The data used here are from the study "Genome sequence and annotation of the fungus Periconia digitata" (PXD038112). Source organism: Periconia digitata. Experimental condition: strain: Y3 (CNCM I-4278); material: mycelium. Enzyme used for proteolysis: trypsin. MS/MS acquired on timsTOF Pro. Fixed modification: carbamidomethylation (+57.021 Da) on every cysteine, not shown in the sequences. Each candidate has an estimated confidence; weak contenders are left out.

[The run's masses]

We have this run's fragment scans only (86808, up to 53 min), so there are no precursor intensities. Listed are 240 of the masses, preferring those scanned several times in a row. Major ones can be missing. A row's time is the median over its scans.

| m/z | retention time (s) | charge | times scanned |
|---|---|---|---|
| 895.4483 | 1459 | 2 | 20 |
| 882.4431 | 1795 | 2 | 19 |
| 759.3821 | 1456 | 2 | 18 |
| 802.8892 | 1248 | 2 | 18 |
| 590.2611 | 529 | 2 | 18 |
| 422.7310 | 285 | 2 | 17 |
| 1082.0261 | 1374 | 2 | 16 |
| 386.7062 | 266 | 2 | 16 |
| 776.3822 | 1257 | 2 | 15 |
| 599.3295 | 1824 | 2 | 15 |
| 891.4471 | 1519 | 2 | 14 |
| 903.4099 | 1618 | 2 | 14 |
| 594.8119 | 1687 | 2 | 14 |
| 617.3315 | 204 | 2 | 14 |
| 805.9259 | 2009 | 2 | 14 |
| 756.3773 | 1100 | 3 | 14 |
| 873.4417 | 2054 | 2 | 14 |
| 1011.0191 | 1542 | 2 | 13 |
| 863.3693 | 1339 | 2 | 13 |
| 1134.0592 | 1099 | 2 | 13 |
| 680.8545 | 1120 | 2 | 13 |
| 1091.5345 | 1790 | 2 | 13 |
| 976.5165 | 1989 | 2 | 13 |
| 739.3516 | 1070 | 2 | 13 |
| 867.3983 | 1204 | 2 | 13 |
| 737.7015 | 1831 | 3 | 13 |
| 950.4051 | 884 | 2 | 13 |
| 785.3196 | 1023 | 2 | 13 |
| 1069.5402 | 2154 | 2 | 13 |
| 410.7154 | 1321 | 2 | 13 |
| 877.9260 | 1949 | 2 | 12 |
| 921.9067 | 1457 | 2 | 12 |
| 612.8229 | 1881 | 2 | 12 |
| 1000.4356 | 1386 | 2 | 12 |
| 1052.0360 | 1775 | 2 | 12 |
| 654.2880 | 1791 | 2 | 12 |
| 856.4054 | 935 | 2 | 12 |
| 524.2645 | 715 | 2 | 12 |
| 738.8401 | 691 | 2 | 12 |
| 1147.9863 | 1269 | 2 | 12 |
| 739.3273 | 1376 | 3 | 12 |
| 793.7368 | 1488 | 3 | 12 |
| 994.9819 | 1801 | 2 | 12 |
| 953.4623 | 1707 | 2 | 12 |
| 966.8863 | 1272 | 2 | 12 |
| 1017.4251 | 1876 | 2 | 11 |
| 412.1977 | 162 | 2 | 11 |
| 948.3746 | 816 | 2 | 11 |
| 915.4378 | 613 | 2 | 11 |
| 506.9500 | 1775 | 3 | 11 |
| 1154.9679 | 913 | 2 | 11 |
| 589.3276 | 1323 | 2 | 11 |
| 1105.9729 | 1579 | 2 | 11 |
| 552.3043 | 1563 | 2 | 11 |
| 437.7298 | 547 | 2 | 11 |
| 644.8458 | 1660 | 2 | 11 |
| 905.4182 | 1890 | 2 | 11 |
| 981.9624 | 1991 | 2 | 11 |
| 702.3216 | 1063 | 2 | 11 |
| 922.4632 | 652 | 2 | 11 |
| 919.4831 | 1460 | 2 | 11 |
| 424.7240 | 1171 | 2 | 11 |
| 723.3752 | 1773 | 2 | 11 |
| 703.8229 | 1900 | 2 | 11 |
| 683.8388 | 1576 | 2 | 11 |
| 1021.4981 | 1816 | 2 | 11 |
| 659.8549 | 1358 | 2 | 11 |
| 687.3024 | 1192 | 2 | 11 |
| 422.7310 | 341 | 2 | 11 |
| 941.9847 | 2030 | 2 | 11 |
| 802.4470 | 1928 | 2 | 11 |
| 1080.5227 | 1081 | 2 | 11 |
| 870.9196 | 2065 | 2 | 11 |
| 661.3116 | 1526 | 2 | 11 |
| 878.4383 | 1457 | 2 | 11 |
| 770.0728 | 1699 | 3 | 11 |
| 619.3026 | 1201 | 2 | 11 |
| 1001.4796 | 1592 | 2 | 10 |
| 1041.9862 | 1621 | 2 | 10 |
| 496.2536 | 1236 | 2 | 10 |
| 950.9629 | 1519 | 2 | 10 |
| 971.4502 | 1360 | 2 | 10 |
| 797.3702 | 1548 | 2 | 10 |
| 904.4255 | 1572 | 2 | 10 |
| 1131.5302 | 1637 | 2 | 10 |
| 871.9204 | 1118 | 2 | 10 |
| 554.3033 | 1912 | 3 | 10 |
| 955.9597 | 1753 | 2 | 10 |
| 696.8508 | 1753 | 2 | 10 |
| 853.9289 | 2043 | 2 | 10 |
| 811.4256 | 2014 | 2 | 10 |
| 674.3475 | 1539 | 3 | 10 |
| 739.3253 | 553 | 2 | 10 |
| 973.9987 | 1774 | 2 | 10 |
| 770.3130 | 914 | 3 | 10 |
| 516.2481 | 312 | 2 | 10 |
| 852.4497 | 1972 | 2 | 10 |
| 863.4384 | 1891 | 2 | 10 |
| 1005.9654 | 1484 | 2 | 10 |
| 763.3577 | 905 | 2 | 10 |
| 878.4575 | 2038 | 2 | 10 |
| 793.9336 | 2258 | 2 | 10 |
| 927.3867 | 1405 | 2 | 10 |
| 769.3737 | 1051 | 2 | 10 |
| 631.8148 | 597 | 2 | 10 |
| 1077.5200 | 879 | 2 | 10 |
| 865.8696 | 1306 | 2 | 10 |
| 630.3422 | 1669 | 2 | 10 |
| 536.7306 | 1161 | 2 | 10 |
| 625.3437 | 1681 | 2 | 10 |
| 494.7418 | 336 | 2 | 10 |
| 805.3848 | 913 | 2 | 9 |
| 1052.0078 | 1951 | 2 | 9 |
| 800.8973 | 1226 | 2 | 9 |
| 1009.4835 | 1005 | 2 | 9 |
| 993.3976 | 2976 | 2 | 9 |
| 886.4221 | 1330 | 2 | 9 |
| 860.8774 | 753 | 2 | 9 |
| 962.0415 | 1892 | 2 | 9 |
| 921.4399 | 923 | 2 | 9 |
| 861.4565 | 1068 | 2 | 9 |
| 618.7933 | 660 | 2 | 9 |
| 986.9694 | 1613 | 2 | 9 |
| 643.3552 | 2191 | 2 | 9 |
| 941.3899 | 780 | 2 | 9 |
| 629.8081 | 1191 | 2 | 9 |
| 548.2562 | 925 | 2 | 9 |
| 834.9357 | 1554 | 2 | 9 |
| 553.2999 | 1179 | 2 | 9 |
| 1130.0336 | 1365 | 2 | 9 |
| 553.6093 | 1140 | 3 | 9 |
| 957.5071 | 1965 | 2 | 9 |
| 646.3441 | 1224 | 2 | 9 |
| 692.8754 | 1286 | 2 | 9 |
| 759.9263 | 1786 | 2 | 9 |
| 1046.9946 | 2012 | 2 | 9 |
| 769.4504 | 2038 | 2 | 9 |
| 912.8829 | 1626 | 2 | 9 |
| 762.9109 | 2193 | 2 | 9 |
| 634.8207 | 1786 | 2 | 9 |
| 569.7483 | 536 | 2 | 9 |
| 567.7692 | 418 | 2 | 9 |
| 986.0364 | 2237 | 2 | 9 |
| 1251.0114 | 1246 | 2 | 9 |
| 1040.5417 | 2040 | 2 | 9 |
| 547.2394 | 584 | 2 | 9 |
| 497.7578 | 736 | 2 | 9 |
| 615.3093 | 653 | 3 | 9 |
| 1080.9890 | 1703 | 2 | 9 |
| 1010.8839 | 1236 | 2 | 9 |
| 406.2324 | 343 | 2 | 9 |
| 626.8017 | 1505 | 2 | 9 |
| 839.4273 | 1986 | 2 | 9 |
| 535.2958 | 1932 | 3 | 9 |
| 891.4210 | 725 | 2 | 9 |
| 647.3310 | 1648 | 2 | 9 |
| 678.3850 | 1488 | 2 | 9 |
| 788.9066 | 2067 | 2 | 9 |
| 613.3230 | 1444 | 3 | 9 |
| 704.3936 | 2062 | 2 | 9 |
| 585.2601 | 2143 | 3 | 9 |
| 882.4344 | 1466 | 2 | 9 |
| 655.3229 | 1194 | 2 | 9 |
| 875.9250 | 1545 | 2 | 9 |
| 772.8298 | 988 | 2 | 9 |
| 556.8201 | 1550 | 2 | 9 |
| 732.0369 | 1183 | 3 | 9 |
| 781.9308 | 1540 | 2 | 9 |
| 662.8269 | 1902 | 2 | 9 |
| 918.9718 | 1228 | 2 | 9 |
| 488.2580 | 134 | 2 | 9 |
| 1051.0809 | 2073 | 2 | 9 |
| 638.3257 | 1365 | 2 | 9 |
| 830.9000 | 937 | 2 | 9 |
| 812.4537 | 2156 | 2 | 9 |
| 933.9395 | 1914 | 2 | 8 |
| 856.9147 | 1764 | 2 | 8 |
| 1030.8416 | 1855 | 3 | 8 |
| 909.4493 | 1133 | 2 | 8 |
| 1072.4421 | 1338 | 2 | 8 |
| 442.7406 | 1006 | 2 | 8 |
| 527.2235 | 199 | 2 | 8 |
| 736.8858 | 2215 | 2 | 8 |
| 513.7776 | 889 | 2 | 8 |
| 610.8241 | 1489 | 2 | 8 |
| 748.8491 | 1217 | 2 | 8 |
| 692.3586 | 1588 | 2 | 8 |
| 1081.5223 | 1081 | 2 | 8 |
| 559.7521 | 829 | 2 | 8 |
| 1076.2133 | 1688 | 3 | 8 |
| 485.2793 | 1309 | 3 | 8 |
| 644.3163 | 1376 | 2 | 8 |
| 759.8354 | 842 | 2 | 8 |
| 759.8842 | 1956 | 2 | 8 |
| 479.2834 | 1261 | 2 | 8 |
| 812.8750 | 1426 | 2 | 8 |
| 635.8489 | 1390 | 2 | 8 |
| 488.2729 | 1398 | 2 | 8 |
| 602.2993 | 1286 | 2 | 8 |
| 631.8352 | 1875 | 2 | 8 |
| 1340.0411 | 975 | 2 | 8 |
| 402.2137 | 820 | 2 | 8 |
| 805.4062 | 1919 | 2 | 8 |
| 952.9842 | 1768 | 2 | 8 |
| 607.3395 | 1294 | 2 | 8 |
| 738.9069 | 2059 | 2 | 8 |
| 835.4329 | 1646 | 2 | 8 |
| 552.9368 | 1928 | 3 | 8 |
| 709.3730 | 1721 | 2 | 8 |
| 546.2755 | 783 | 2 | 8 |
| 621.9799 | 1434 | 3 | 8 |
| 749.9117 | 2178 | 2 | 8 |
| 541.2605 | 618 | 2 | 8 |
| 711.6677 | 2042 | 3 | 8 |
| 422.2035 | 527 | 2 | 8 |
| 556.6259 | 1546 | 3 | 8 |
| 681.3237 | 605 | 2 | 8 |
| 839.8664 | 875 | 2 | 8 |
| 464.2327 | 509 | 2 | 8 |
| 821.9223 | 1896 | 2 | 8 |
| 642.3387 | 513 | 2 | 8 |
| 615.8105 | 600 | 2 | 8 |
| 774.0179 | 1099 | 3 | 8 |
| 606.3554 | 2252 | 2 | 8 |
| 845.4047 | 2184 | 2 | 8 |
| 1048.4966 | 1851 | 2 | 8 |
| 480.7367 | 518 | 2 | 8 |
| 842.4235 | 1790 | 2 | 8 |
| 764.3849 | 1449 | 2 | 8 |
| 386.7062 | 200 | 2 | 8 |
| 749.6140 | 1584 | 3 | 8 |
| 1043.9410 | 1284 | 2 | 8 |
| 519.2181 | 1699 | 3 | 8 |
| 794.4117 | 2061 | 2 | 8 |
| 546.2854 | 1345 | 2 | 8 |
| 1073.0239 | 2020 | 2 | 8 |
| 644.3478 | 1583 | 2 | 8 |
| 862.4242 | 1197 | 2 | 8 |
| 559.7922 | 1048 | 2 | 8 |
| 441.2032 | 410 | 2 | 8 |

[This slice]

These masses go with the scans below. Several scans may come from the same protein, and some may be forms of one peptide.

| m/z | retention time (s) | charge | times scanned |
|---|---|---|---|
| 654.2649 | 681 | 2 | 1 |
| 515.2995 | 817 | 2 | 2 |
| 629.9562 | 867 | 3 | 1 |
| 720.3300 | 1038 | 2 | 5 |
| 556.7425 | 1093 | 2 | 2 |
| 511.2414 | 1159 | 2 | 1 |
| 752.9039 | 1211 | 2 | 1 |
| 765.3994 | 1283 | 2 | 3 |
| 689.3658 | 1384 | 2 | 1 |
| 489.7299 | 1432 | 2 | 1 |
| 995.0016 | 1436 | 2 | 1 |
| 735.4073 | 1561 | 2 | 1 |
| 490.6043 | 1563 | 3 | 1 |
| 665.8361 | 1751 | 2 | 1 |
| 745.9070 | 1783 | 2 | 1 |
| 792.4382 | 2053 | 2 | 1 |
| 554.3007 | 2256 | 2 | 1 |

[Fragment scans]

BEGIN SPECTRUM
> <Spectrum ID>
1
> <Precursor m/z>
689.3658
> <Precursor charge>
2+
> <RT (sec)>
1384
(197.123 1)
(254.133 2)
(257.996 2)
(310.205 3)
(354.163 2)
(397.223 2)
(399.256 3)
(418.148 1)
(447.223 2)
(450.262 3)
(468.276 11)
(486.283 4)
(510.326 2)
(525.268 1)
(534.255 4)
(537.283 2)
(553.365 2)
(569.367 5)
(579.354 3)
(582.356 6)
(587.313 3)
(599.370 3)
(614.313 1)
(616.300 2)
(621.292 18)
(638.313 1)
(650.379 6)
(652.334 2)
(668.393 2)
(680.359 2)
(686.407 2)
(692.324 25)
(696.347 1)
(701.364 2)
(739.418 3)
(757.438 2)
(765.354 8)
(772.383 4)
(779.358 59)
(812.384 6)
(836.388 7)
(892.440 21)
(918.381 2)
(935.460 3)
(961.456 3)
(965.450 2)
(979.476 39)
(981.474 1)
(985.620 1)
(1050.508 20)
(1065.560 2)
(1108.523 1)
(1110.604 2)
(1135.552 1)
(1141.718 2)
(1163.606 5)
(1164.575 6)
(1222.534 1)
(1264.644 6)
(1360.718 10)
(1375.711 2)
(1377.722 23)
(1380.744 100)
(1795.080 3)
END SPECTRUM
Ion assignments: {"b2-H2O": 197.123, "b3-H2O": 310.205, "b4": 399.256, "y4": 447.223, "b5-H2O": 468.276, "b5": 486.283, "y5": 534.255, "b6": 599.370, "y6": 621.292, "b7-H2O": 668.393, "precursor-H2O(2+)": 680.359, "b7": 686.407, "y7": 692.324, "b8-H2O": 739.418, "b8": 757.438, "y8": 779.358, "y9": 892.440, "y10-H2O": 961.456, "y10": 979.476, "y11": 1050.508, "y12": 1163.606, "y13": 1264.644, "precursor": 1377.722}
Top candidate: LTLASISASSGQSR
Match probability: 0.99
Other possibilities: -
From: Eukaryotic translation initiation factor 3 subunit M (PDIGIT_LOCUS14988, A0A9W4UWS2)

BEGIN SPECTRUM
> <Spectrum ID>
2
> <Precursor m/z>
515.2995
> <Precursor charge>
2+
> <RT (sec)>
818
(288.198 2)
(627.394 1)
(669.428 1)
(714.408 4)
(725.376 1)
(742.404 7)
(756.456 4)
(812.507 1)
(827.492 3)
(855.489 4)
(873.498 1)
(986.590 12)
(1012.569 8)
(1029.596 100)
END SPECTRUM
Ion assignments: no ion series assigned
Top candidate: unassigned

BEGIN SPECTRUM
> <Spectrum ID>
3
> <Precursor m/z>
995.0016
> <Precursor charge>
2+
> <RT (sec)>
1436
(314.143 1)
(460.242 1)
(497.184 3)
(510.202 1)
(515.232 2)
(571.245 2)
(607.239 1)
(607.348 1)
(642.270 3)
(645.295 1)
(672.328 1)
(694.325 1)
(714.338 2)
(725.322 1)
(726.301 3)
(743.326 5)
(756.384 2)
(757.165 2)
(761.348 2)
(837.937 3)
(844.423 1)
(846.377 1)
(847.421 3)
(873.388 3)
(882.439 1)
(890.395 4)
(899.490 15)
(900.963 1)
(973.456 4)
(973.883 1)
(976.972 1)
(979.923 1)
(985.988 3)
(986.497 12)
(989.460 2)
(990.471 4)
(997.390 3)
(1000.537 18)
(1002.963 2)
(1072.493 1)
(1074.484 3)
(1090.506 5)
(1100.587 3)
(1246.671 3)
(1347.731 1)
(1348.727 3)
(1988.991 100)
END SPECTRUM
Ion assignments: {"int NAQ": 314.143, "b6": 571.245, "b8-H2O": 725.322, "b8-NH3": 726.301, "b8": 743.326, "y17(2+)": 837.937, "b9": 890.395, "y9": 899.490, "precursor-H2O(2+)": 985.988, "precursor-NH3(2+)": 986.497, "b10": 989.460, "y10": 1000.537, "b11-H2O": 1072.493, "b11": 1090.506, "y12": 1246.671, "y13": 1347.731, "precursor": 1988.991}
Top candidate: ENAQAGATFVTPTNGNAVVK
Match probability: 0.90
Other possibilities: -
From: PIN-like protein (PDIGIT_LOCUS9578, A0A9W4UKC4)

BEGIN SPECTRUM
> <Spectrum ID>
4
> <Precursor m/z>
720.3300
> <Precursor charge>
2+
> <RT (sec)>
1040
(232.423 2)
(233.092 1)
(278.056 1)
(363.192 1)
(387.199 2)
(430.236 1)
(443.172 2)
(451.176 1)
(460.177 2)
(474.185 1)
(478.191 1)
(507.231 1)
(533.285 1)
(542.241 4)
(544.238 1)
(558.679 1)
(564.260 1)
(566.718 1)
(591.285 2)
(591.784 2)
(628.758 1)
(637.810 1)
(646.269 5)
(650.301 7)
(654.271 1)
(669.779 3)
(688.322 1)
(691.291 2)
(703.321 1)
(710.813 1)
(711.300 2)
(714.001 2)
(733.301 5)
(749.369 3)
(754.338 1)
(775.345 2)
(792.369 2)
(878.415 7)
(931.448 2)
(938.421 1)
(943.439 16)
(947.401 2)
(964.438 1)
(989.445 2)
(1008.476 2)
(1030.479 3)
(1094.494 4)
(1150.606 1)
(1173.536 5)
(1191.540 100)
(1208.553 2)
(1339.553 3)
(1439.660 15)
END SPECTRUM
Ion assignments: {"int PSEE": 443.172, "int PSEEV": 542.241, "b5-H2O": 544.238, "y6": 650.301, "b6": 691.291, "y7": 749.369, "y8": 878.415, "b9": 964.438, "y9-H2O": 989.445, "y10": 1094.494, "y11-H2O": 1173.536, "y11": 1191.540, "precursor": 1439.660}
Top candidate: TFPSEEVSSTEAR
Match probability: 0.99
Other possibilities: -
From: Eukaryotic translation initiation factor 3 subunit M (PDIGIT_LOCUS14988, A0A9W4UWS2)
Apparently also in the isolation window: SGYTSPLSGSDPDR, 2+, precursor 719.82. Ions: y3 387.199, y7 733.301, y9 943.439, y10 1030.479

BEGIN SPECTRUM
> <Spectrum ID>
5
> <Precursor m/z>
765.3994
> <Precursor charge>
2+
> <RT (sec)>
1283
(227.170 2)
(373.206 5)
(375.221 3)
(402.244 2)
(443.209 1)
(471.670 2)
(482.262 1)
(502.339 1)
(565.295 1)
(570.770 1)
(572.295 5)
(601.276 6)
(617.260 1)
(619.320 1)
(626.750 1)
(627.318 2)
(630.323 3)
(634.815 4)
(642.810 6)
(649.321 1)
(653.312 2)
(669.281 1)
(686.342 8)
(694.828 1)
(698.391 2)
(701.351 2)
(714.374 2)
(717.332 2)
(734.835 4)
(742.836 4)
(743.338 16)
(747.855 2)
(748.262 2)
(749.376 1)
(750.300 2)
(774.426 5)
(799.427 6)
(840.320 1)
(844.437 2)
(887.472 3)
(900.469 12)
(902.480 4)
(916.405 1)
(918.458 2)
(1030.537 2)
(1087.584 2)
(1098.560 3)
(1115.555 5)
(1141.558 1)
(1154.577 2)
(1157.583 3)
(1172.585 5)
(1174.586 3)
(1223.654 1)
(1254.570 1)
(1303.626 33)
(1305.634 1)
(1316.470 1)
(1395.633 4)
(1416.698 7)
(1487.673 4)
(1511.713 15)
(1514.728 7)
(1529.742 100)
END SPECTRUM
Ion assignments: {"b2": 227.170, "y3": 373.206, "y5": 572.295, "b6": 630.323, "y6": 686.342, "y7": 799.427, "b8": 844.437, "y8": 900.469, "y10": 1115.555, "y11-H2O": 1154.577, "b11": 1157.583, "y11": 1172.585, "y12": 1303.626, "y13": 1416.698}
Top candidate: LIMGSQTLNQAPEK
Match probability: 0.99
Other possibilities: -
From: Eukaryotic translation initiation factor 3 subunit M (PDIGIT_LOCUS14988, A0A9W4UWS2)

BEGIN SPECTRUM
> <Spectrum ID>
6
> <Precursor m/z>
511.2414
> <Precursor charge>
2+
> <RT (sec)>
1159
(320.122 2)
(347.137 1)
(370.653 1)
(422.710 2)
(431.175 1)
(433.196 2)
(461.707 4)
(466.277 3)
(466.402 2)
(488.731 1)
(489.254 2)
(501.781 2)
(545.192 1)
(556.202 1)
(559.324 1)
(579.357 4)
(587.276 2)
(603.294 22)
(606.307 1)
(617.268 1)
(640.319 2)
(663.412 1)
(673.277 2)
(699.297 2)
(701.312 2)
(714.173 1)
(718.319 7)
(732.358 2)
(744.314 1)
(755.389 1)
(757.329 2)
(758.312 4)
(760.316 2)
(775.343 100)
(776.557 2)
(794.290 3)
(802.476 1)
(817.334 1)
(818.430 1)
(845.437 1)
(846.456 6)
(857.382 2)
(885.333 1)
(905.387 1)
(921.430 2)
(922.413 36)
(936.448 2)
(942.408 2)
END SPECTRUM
Ion assignments: {"int FGD": 320.122, "y7(2+)": 461.707, "y3": 489.254, "y4": 603.294, "y5": 718.319, "y6-H2O": 757.329, "y6-NH3": 758.312, "y6": 775.343, "y7-NH3": 905.387, "y7": 922.413}
Top candidate: VFGDNQWR
Match probability: 0.99
Other possibilities: -
From: Eukaryotic translation initiation factor 3 subunit M (PDIGIT_LOCUS14988, A0A9W4UWS2)

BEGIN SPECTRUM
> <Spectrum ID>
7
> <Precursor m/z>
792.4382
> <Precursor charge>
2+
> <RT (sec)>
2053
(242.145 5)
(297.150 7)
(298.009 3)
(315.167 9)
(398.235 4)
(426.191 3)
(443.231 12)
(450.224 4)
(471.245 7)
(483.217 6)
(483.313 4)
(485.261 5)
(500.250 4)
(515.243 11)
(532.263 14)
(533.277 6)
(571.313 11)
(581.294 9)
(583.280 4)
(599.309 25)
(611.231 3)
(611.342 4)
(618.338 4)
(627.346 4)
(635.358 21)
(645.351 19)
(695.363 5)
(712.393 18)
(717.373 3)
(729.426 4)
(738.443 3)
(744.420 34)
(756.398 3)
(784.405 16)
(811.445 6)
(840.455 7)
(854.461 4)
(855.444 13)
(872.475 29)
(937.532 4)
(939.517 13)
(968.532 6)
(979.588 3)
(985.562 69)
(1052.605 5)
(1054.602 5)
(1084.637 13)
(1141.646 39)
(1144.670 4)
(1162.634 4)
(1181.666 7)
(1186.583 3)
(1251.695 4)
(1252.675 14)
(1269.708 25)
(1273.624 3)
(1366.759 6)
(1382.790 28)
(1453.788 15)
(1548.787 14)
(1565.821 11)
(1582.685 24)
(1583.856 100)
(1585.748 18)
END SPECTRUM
Ion assignments: {"b3-H2O": 297.150, "b3": 315.167, "int LQGV": 398.235, "b4-NH3": 426.191, "b4": 443.231, "b5-NH3": 483.217, "b5": 500.250, "y4-NH3": 515.243, "y4": 532.263, "a6": 571.313, "b6-H2O": 581.294, "b6": 599.309, "y5-H2O": 627.346, "y11(2+)": 635.358, "y5": 645.351, "b7-NH3": 695.363, "b7": 712.393, "y6": 744.420, "b8": 840.455, "y7-H2O": 854.461, "y7-NH3": 855.444, "y7": 872.475, "b9": 939.517, "y8-NH3": 968.532, "y8": 985.562, "b10": 1052.605, "y9": 1084.637, "y10": 1141.646, "b11-H2O": 1162.634, "y11-H2O": 1251.695, "y11-NH3": 1252.675, "y11": 1269.708, "y12": 1382.790, "precursor": 1583.856}
Top candidate: NSLQGVLQVIQQEK
Match probability: 0.99
Other possibilities: -
From: Eukaryotic translation initiation factor 3 subunit M (PDIGIT_LOCUS14988, A0A9W4UWS2)

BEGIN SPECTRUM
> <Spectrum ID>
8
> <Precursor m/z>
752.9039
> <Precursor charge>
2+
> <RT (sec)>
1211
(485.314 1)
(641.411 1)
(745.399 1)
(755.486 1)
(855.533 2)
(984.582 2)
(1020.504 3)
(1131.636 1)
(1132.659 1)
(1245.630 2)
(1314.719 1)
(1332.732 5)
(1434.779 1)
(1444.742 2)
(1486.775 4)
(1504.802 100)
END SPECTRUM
Ion assignments: {"y4": 485.314, "y5": 641.411, "y7": 855.533, "y8": 984.582, "b9": 1020.504, "y9": 1131.636, "b11": 1245.630, "y11-H2O": 1314.719, "y11": 1332.732}
Top candidate: ATSNFETLRPQLK
Match probability: 0.90
Other possibilities: -
From: Eukaryotic translation initiation factor 3 subunit M (PDIGIT_LOCUS14988, A0A9W4UWS2)

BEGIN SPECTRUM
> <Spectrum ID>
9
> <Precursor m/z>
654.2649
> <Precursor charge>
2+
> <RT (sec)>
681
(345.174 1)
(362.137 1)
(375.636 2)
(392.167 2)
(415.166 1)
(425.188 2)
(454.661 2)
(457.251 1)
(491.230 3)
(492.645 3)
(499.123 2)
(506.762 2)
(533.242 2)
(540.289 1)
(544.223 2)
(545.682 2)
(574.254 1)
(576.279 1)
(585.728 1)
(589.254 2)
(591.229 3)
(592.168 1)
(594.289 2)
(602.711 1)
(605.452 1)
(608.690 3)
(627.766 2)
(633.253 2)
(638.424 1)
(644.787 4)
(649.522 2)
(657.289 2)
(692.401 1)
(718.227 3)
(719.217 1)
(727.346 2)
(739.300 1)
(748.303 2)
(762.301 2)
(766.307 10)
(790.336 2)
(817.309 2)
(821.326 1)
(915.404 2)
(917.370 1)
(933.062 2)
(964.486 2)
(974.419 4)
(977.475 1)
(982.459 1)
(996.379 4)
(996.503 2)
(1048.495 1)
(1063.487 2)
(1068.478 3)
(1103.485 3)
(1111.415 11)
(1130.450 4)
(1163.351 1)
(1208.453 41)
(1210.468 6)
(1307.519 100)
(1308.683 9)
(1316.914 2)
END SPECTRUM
Ion assignments: {"y3": 392.167, "y4": 491.230, "int PDTECD": 718.227, "y6": 766.307, "b7": 817.309, "y8": 996.379, "y9": 1111.415, "y10": 1208.453, "precursor": 1307.519}
Top candidate: VPDTECDVGCR
Match probability: 0.99
Other possibilities: -
From: WSC domain-containing protein (PDIGIT_LOCUS11998, A0A9W4UPQ0)

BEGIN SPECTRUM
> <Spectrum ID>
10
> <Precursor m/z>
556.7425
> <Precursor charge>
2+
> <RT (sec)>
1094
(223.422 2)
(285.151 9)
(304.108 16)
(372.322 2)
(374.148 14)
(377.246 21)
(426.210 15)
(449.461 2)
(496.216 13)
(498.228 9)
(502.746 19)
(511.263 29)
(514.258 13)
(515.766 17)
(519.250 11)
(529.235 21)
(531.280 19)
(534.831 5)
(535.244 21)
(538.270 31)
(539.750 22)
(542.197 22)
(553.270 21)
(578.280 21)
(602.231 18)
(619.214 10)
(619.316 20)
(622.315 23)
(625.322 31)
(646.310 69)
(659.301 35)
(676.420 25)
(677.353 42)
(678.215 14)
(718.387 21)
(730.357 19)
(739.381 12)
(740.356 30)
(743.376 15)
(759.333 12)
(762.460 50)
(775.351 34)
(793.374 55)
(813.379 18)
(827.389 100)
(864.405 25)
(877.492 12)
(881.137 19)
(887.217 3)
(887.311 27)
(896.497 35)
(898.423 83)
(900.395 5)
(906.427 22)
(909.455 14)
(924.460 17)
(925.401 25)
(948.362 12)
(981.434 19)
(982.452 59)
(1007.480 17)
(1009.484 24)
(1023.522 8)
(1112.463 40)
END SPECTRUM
Ion assignments: {"y5-NH3": 514.258, "y5": 531.280, "y6": 646.310, "y7": 793.374, "y8-H2O": 906.427, "b9-H2O": 948.362, "y9": 981.434}
Top candidate: MGMFDANAQK
Match probability: 0.90
Other possibilities: -
From: PIN-like protein (PDIGIT_LOCUS9578, A0A9W4UKC4)

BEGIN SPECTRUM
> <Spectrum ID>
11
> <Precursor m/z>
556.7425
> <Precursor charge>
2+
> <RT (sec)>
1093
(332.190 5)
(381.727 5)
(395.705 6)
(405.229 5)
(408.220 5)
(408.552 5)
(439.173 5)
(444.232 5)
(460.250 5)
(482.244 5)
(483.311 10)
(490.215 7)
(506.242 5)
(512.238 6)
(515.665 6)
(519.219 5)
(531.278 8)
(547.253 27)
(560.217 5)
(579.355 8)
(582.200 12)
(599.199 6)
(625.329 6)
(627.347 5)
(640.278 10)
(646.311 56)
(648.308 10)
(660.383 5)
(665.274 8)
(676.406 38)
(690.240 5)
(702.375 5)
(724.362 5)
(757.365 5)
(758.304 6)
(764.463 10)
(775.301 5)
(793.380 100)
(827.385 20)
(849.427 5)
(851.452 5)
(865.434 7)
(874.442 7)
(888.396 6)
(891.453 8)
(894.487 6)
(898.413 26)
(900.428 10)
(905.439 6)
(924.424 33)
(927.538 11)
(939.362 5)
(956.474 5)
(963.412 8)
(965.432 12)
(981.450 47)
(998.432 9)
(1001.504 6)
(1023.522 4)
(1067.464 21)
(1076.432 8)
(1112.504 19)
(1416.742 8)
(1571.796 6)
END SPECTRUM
Same precursor as scan 10 and at about the same time. Recurring here: that scan's y5, y6, y7 and y9.
Ion assignments: {"y4": 460.250, "y5": 531.278, "b5": 582.200, "y6": 646.311, "y7": 793.380, "y8": 924.424, "y9": 981.450}
Top candidate: MGMFDANAQK
Match probability: 0.99
Other possibilities: -
From: PIN-like protein (PDIGIT_LOCUS9578, A0A9W4UKC4)

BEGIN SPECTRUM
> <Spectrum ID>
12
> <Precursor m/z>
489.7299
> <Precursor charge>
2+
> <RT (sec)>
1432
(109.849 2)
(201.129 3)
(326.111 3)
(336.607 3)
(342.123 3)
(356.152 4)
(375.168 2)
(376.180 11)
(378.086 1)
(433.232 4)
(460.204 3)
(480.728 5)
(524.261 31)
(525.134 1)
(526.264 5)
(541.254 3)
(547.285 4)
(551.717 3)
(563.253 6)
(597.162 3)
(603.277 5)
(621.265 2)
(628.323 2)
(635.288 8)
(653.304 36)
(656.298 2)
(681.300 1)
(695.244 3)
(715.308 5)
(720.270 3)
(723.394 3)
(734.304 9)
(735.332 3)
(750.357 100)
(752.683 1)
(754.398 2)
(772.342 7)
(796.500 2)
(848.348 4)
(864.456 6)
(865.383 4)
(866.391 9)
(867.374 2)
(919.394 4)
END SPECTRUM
Ion assignments: {"precursor-H2O(2+)": 480.728, "y4": 524.261, "y5-H2O": 635.288, "y5": 653.304, "b6-H2O": 715.308, "y6": 750.357, "y7-NH3": 848.348, "y7": 865.383}
Top candidate: LDPEFMAR
Match probability: 0.50
Other possibilities: -
From: WSC domain-containing protein (PDIGIT_LOCUS11998, A0A9W4UPQ0), if the peptide is right

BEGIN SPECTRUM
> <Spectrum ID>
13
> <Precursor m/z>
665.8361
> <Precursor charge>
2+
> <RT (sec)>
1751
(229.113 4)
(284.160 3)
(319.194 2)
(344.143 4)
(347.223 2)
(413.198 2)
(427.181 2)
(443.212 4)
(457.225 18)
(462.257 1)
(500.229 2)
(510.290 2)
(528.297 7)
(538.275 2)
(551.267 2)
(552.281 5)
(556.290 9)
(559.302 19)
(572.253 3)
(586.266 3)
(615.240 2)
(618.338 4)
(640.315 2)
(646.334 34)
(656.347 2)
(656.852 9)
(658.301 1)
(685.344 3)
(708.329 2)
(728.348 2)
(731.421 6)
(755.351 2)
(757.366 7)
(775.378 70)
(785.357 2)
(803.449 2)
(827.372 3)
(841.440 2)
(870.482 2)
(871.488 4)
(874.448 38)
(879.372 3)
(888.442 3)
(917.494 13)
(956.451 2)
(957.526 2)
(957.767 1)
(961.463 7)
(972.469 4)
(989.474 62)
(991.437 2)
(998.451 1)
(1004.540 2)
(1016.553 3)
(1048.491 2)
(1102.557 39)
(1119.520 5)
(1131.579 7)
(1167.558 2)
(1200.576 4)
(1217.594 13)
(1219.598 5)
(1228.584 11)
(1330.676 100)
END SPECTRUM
Ion assignments: no ion series assigned
Top candidate: unassigned

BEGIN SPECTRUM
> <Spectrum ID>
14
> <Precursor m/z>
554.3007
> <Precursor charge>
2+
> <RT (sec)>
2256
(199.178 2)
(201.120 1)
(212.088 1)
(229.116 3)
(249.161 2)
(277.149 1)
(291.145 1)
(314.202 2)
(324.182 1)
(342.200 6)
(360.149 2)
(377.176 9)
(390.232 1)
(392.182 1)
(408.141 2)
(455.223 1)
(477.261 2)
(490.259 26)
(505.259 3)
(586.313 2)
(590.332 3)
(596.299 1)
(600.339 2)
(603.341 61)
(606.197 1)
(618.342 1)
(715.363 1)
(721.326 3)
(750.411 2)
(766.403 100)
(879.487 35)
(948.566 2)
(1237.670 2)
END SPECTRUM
Ion assignments: {"a2": 201.120, "b2": 229.116, "a3": 314.202, "b3": 342.200, "y3-NH3": 360.149, "y3": 377.176, "y4": 490.259, "b4": 505.259, "y5-NH3": 586.313, "b5-H2O": 600.339, "y5": 603.341, "b5": 618.342, "y6": 766.403, "y7": 879.487}
Top candidate: DLLYLISDR
Match probability: 0.99
Other possibilities: -
From: C2H2-type domain-containing protein (PDIGIT_LOCUS10572, A0A9W4XQZ6)

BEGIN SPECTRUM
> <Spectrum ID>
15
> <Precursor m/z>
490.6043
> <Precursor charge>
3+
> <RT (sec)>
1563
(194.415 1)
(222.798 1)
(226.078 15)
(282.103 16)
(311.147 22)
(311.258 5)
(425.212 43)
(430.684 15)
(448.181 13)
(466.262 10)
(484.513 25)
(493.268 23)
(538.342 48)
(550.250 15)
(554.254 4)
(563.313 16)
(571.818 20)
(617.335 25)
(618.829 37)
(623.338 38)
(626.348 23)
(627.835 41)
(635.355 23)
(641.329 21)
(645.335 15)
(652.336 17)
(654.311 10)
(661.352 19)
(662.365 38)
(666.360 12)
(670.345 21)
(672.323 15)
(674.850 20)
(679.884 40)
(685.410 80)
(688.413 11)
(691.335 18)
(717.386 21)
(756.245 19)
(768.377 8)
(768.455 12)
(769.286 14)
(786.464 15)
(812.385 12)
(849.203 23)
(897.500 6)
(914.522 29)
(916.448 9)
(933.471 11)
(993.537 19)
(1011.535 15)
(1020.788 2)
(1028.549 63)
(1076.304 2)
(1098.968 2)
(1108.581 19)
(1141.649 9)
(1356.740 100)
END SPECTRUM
Ion assignments: {"y4": 538.342, "y10-H2O(2+)": 626.348, "y10(2+)": 635.355, "b6-H2O": 666.360, "y5": 685.410, "b7-NH3": 768.377, "y6-H2O": 768.455, "y6": 786.464, "y7-NH3": 897.500, "y7": 914.522, "y8-NH3": 1011.535, "y8": 1028.549, "y9": 1141.649, "y11": 1356.740}
Top candidate: LSQLNQTFLIHR
Match probability: 0.99
Other possibilities: -
From: Eukaryotic translation initiation factor 3 subunit M (PDIGIT_LOCUS14988, A0A9W4UWS2)

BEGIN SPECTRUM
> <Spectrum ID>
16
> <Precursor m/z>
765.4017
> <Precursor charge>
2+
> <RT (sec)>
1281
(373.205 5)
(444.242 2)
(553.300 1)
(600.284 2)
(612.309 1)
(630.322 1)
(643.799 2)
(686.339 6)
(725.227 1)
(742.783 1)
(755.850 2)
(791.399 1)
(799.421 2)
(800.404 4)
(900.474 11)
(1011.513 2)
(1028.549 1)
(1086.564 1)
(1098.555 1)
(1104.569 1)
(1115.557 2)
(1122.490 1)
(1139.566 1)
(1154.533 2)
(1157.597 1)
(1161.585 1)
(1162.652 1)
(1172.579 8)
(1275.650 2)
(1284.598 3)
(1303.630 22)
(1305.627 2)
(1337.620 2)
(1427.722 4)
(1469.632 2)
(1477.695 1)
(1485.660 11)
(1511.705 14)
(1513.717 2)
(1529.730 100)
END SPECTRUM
The same precursor as scan 5 and at about the same time. Shared peaks include scan 5's b11, y3, y6, y7, y8, y10, y11 and y12.
Ion assignments: {"y3": 373.205, "y4": 444.242, "b6-H2O": 612.309, "b6": 630.322, "y12-NH3(2+)": 643.799, "y6": 686.339, "y7": 799.421, "y8": 900.474, "y9-NH3": 1011.513, "y9": 1028.549, "b10": 1086.564, "y10-NH3": 1098.555, "y10": 1115.557, "b11-H2O": 1139.566, "b11": 1157.597, "y11": 1172.579, "y12": 1303.630}
Top candidate: LIMGSQTLNQAPEK
Match probability: 0.99
Other possibilities: -
From: Eukaryotic translation initiation factor 3 subunit M (PDIGIT_LOCUS14988, A0A9W4UWS2)

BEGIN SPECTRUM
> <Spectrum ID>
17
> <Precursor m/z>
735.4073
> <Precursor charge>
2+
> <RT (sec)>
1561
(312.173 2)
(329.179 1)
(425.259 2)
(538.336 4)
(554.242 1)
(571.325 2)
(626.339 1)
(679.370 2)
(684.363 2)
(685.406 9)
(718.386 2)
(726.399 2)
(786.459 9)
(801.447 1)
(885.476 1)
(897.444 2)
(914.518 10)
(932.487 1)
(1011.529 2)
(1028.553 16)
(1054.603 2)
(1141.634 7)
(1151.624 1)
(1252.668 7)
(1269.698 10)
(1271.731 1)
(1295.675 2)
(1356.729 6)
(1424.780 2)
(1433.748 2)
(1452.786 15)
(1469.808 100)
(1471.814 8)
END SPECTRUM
The same neutral mass as scan 15, in a different charge state and at about the same time. Recurring here: that scan's y4, y5, y6, y7, y8, y9 and y11.
Ion assignments: {"y2": 312.173, "b3": 329.179, "y3": 425.259, "y4": 538.336, "y9(2+)": 571.325, "y10-H2O(2+)": 626.339, "b6": 684.363, "y5": 685.406, "precursor-H2O(2+)": 726.399, "y6": 786.459, "y7": 914.518, "b8": 932.487, "y8-NH3": 1011.529, "y8": 1028.553, "y9": 1141.634, "y10-NH3": 1252.668, "y10": 1269.698, "y11": 1356.729, "precursor": 1469.808}
Top candidate: LSQLNQTFLIHR
Match probability: 0.99
Other possibilities: -
From: Eukaryotic translation initiation factor 3 subunit M (PDIGIT_LOCUS14988, A0A9W4UWS2)

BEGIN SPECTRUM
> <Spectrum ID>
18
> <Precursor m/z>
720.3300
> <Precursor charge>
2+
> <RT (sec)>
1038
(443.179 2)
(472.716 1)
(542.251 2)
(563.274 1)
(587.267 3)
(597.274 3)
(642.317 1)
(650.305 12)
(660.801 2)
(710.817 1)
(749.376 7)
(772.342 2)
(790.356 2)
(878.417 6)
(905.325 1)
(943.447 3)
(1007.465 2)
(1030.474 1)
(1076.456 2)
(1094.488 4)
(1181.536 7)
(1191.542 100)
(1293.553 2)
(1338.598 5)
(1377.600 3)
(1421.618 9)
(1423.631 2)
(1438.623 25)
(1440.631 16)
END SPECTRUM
Same precursor as scan 4 and at about the same time. Shared peaks include scan 4's y6, y7, y8, y10 and y11.
Ion assignments: {"y5": 563.274, "y11-H2O(2+)": 587.267, "y6": 650.305, "y12-H2O(2+)": 660.801, "y7": 749.376, "b7-H2O": 772.342, "b7": 790.356, "y8": 878.417, "y9": 1007.465, "y10": 1094.488, "y11": 1191.542, "y12": 1338.598}
Top candidate: TFPSEEVSSTEAR
Match probability: 0.99
Other possibilities: -
From: Eukaryotic translation initiation factor 3 subunit M (PDIGIT_LOCUS14988, A0A9W4UWS2)

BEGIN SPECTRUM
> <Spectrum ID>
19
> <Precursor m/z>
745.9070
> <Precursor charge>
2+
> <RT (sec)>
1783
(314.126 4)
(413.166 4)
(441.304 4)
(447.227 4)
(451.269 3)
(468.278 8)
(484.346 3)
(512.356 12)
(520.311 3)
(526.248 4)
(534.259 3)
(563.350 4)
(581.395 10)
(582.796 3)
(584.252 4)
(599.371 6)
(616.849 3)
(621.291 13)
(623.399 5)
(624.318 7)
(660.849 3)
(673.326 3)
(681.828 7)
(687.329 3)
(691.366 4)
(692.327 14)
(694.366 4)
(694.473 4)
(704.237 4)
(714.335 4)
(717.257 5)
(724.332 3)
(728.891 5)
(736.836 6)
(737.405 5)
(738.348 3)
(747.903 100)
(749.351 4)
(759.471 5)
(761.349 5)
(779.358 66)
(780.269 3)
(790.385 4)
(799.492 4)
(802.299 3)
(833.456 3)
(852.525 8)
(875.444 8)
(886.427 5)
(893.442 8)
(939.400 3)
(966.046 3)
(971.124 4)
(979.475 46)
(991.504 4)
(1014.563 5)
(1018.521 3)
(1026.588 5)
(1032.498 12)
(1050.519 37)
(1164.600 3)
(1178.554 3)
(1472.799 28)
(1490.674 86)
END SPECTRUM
Compared with scan 1, this peptide measures about 113.08 Da heavier. Recurring here: that scan's y4, y5, y6, y7, y8, y10 and y11. Moved by the same mass: that scan's b5 to 599.371 (b6 here), b7 to 799.492 (b8 here).
Ion assignments: {"b4": 441.304, "y4": 447.227, "y5": 534.259, "b6": 599.371, "y6": 621.291, "y7": 692.327, "y8-H2O": 761.349, "y8": 779.358, "b8": 799.492, "y10": 979.475, "y11-H2O": 1032.498, "y11": 1050.519}
Top candidate: LLTLASISASSGQSR
Match probability: 0.99
Other possibilities: -
From: Eukaryotic translation initiation factor 3 subunit M (PDIGIT_LOCUS14988, A0A9W4UWS2)

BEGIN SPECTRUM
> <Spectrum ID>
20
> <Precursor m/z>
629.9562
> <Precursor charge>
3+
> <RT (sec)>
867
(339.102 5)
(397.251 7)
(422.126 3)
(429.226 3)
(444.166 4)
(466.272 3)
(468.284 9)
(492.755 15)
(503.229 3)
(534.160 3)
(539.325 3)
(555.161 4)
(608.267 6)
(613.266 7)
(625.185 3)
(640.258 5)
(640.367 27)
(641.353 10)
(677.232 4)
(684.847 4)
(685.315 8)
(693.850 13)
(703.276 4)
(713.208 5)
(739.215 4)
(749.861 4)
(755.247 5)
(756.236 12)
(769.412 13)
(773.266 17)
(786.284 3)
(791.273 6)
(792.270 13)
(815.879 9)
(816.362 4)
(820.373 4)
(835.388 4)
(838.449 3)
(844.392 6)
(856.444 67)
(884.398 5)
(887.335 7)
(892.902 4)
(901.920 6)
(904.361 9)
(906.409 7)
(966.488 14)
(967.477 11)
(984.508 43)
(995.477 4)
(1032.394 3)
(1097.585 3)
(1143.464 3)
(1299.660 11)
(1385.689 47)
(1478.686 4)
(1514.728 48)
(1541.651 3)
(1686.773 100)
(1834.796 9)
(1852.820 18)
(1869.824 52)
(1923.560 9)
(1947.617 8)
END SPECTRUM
Ion assignments: {"y3": 397.251, "y4": 468.284, "y9(2+)": 492.755, "y5": 539.325, "y6": 640.367, "b7": 677.232, "y7": 769.412, "b8-H2O": 773.266, "b8": 791.273, "y16-NH3(2+)": 835.388, "y8": 856.444, "b9-NH3": 887.335, "b9": 904.361, "y9-H2O": 966.488, "y9-NH3": 967.477, "y9": 984.508, "y10": 1097.585, "y13": 1385.689, "y14": 1514.728, "y16": 1686.773}
Top candidate: SNGDESSNIQSETAAHLK
Match probability: 0.99
Other possibilities: -
From: Eukaryotic translation initiation factor 3 subunit M (PDIGIT_LOCUS14988, A0A9W4UWS2)

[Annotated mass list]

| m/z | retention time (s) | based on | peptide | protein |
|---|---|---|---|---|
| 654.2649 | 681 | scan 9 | VPDTECDVGCR | WSC domain-containing protein (A0A9W4UPQ0) |
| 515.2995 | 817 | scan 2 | unknown | - |
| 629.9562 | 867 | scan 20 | SNGDESSNIQSETAAHLK | Eukaryotic translation initiation factor 3 subunit M (A0A9W4UWS2) |
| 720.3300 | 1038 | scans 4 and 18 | TFPSEEVSSTEAR | Eukaryotic translation initiation factor 3 subunit M (A0A9W4UWS2) |
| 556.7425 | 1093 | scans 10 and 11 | MGMFDANAQK | PIN-like protein (A0A9W4UKC4) |
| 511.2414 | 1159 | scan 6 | VFGDNQWR | Eukaryotic translation initiation factor 3 subunit M (A0A9W4UWS2) |
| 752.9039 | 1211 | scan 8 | ATSNFETLRPQLK | Eukaryotic translation initiation factor 3 subunit M (A0A9W4UWS2) |
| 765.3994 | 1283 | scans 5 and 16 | LIMGSQTLNQAPEK | Eukaryotic translation initiation factor 3 subunit M (A0A9W4UWS2) |
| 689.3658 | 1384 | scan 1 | LTLASISASSGQSR | Eukaryotic translation initiation factor 3 subunit M (A0A9W4UWS2) |
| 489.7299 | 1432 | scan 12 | LDPEFMAR (only a guess) | WSC domain-containing protein (A0A9W4UPQ0), if the peptide is right |
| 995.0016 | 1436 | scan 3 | ENAQAGATFVTPTNGNAVVK | PIN-like protein (A0A9W4UKC4) |
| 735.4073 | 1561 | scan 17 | LSQLNQTFLIHR | Eukaryotic translation initiation factor 3 subunit M (A0A9W4UWS2) |
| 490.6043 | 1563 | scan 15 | LSQLNQTFLIHR | Eukaryotic translation initiation factor 3 subunit M (A0A9W4UWS2) |
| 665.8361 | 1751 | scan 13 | unknown | - |
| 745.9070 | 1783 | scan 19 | LLTLASISASSGQSR | Eukaryotic translation initiation factor 3 subunit M (A0A9W4UWS2) |
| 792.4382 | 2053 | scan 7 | NSLQGVLQVIQQEK | Eukaryotic translation initiation factor 3 subunit M (A0A9W4UWS2) |
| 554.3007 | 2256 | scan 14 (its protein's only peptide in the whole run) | DLLYLISDR | C2H2-type domain-containing protein (A0A9W4XQZ6) (rests on one peptide) |

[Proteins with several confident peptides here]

- Scans 1, 4, 5, 6, 7, 8, 15, 16, 17, 18, 19 and 20: 9 peptides of Eukaryotic translation initiation factor 3 subunit M (PDIGIT_LOCUS14988, A0A9W4UWS2). These scans cover residues 31-48, 59-72, 149-161, 207-219, 299-313, 348-359, 364-371 and 382-395 of its 437 residues.
- Scans 3, 10 and 11: 2 peptides of PIN-like protein (PDIGIT_LOCUS9578, A0A9W4UKC4). These scans cover residues 80-89 and 291-310 of its 579 residues.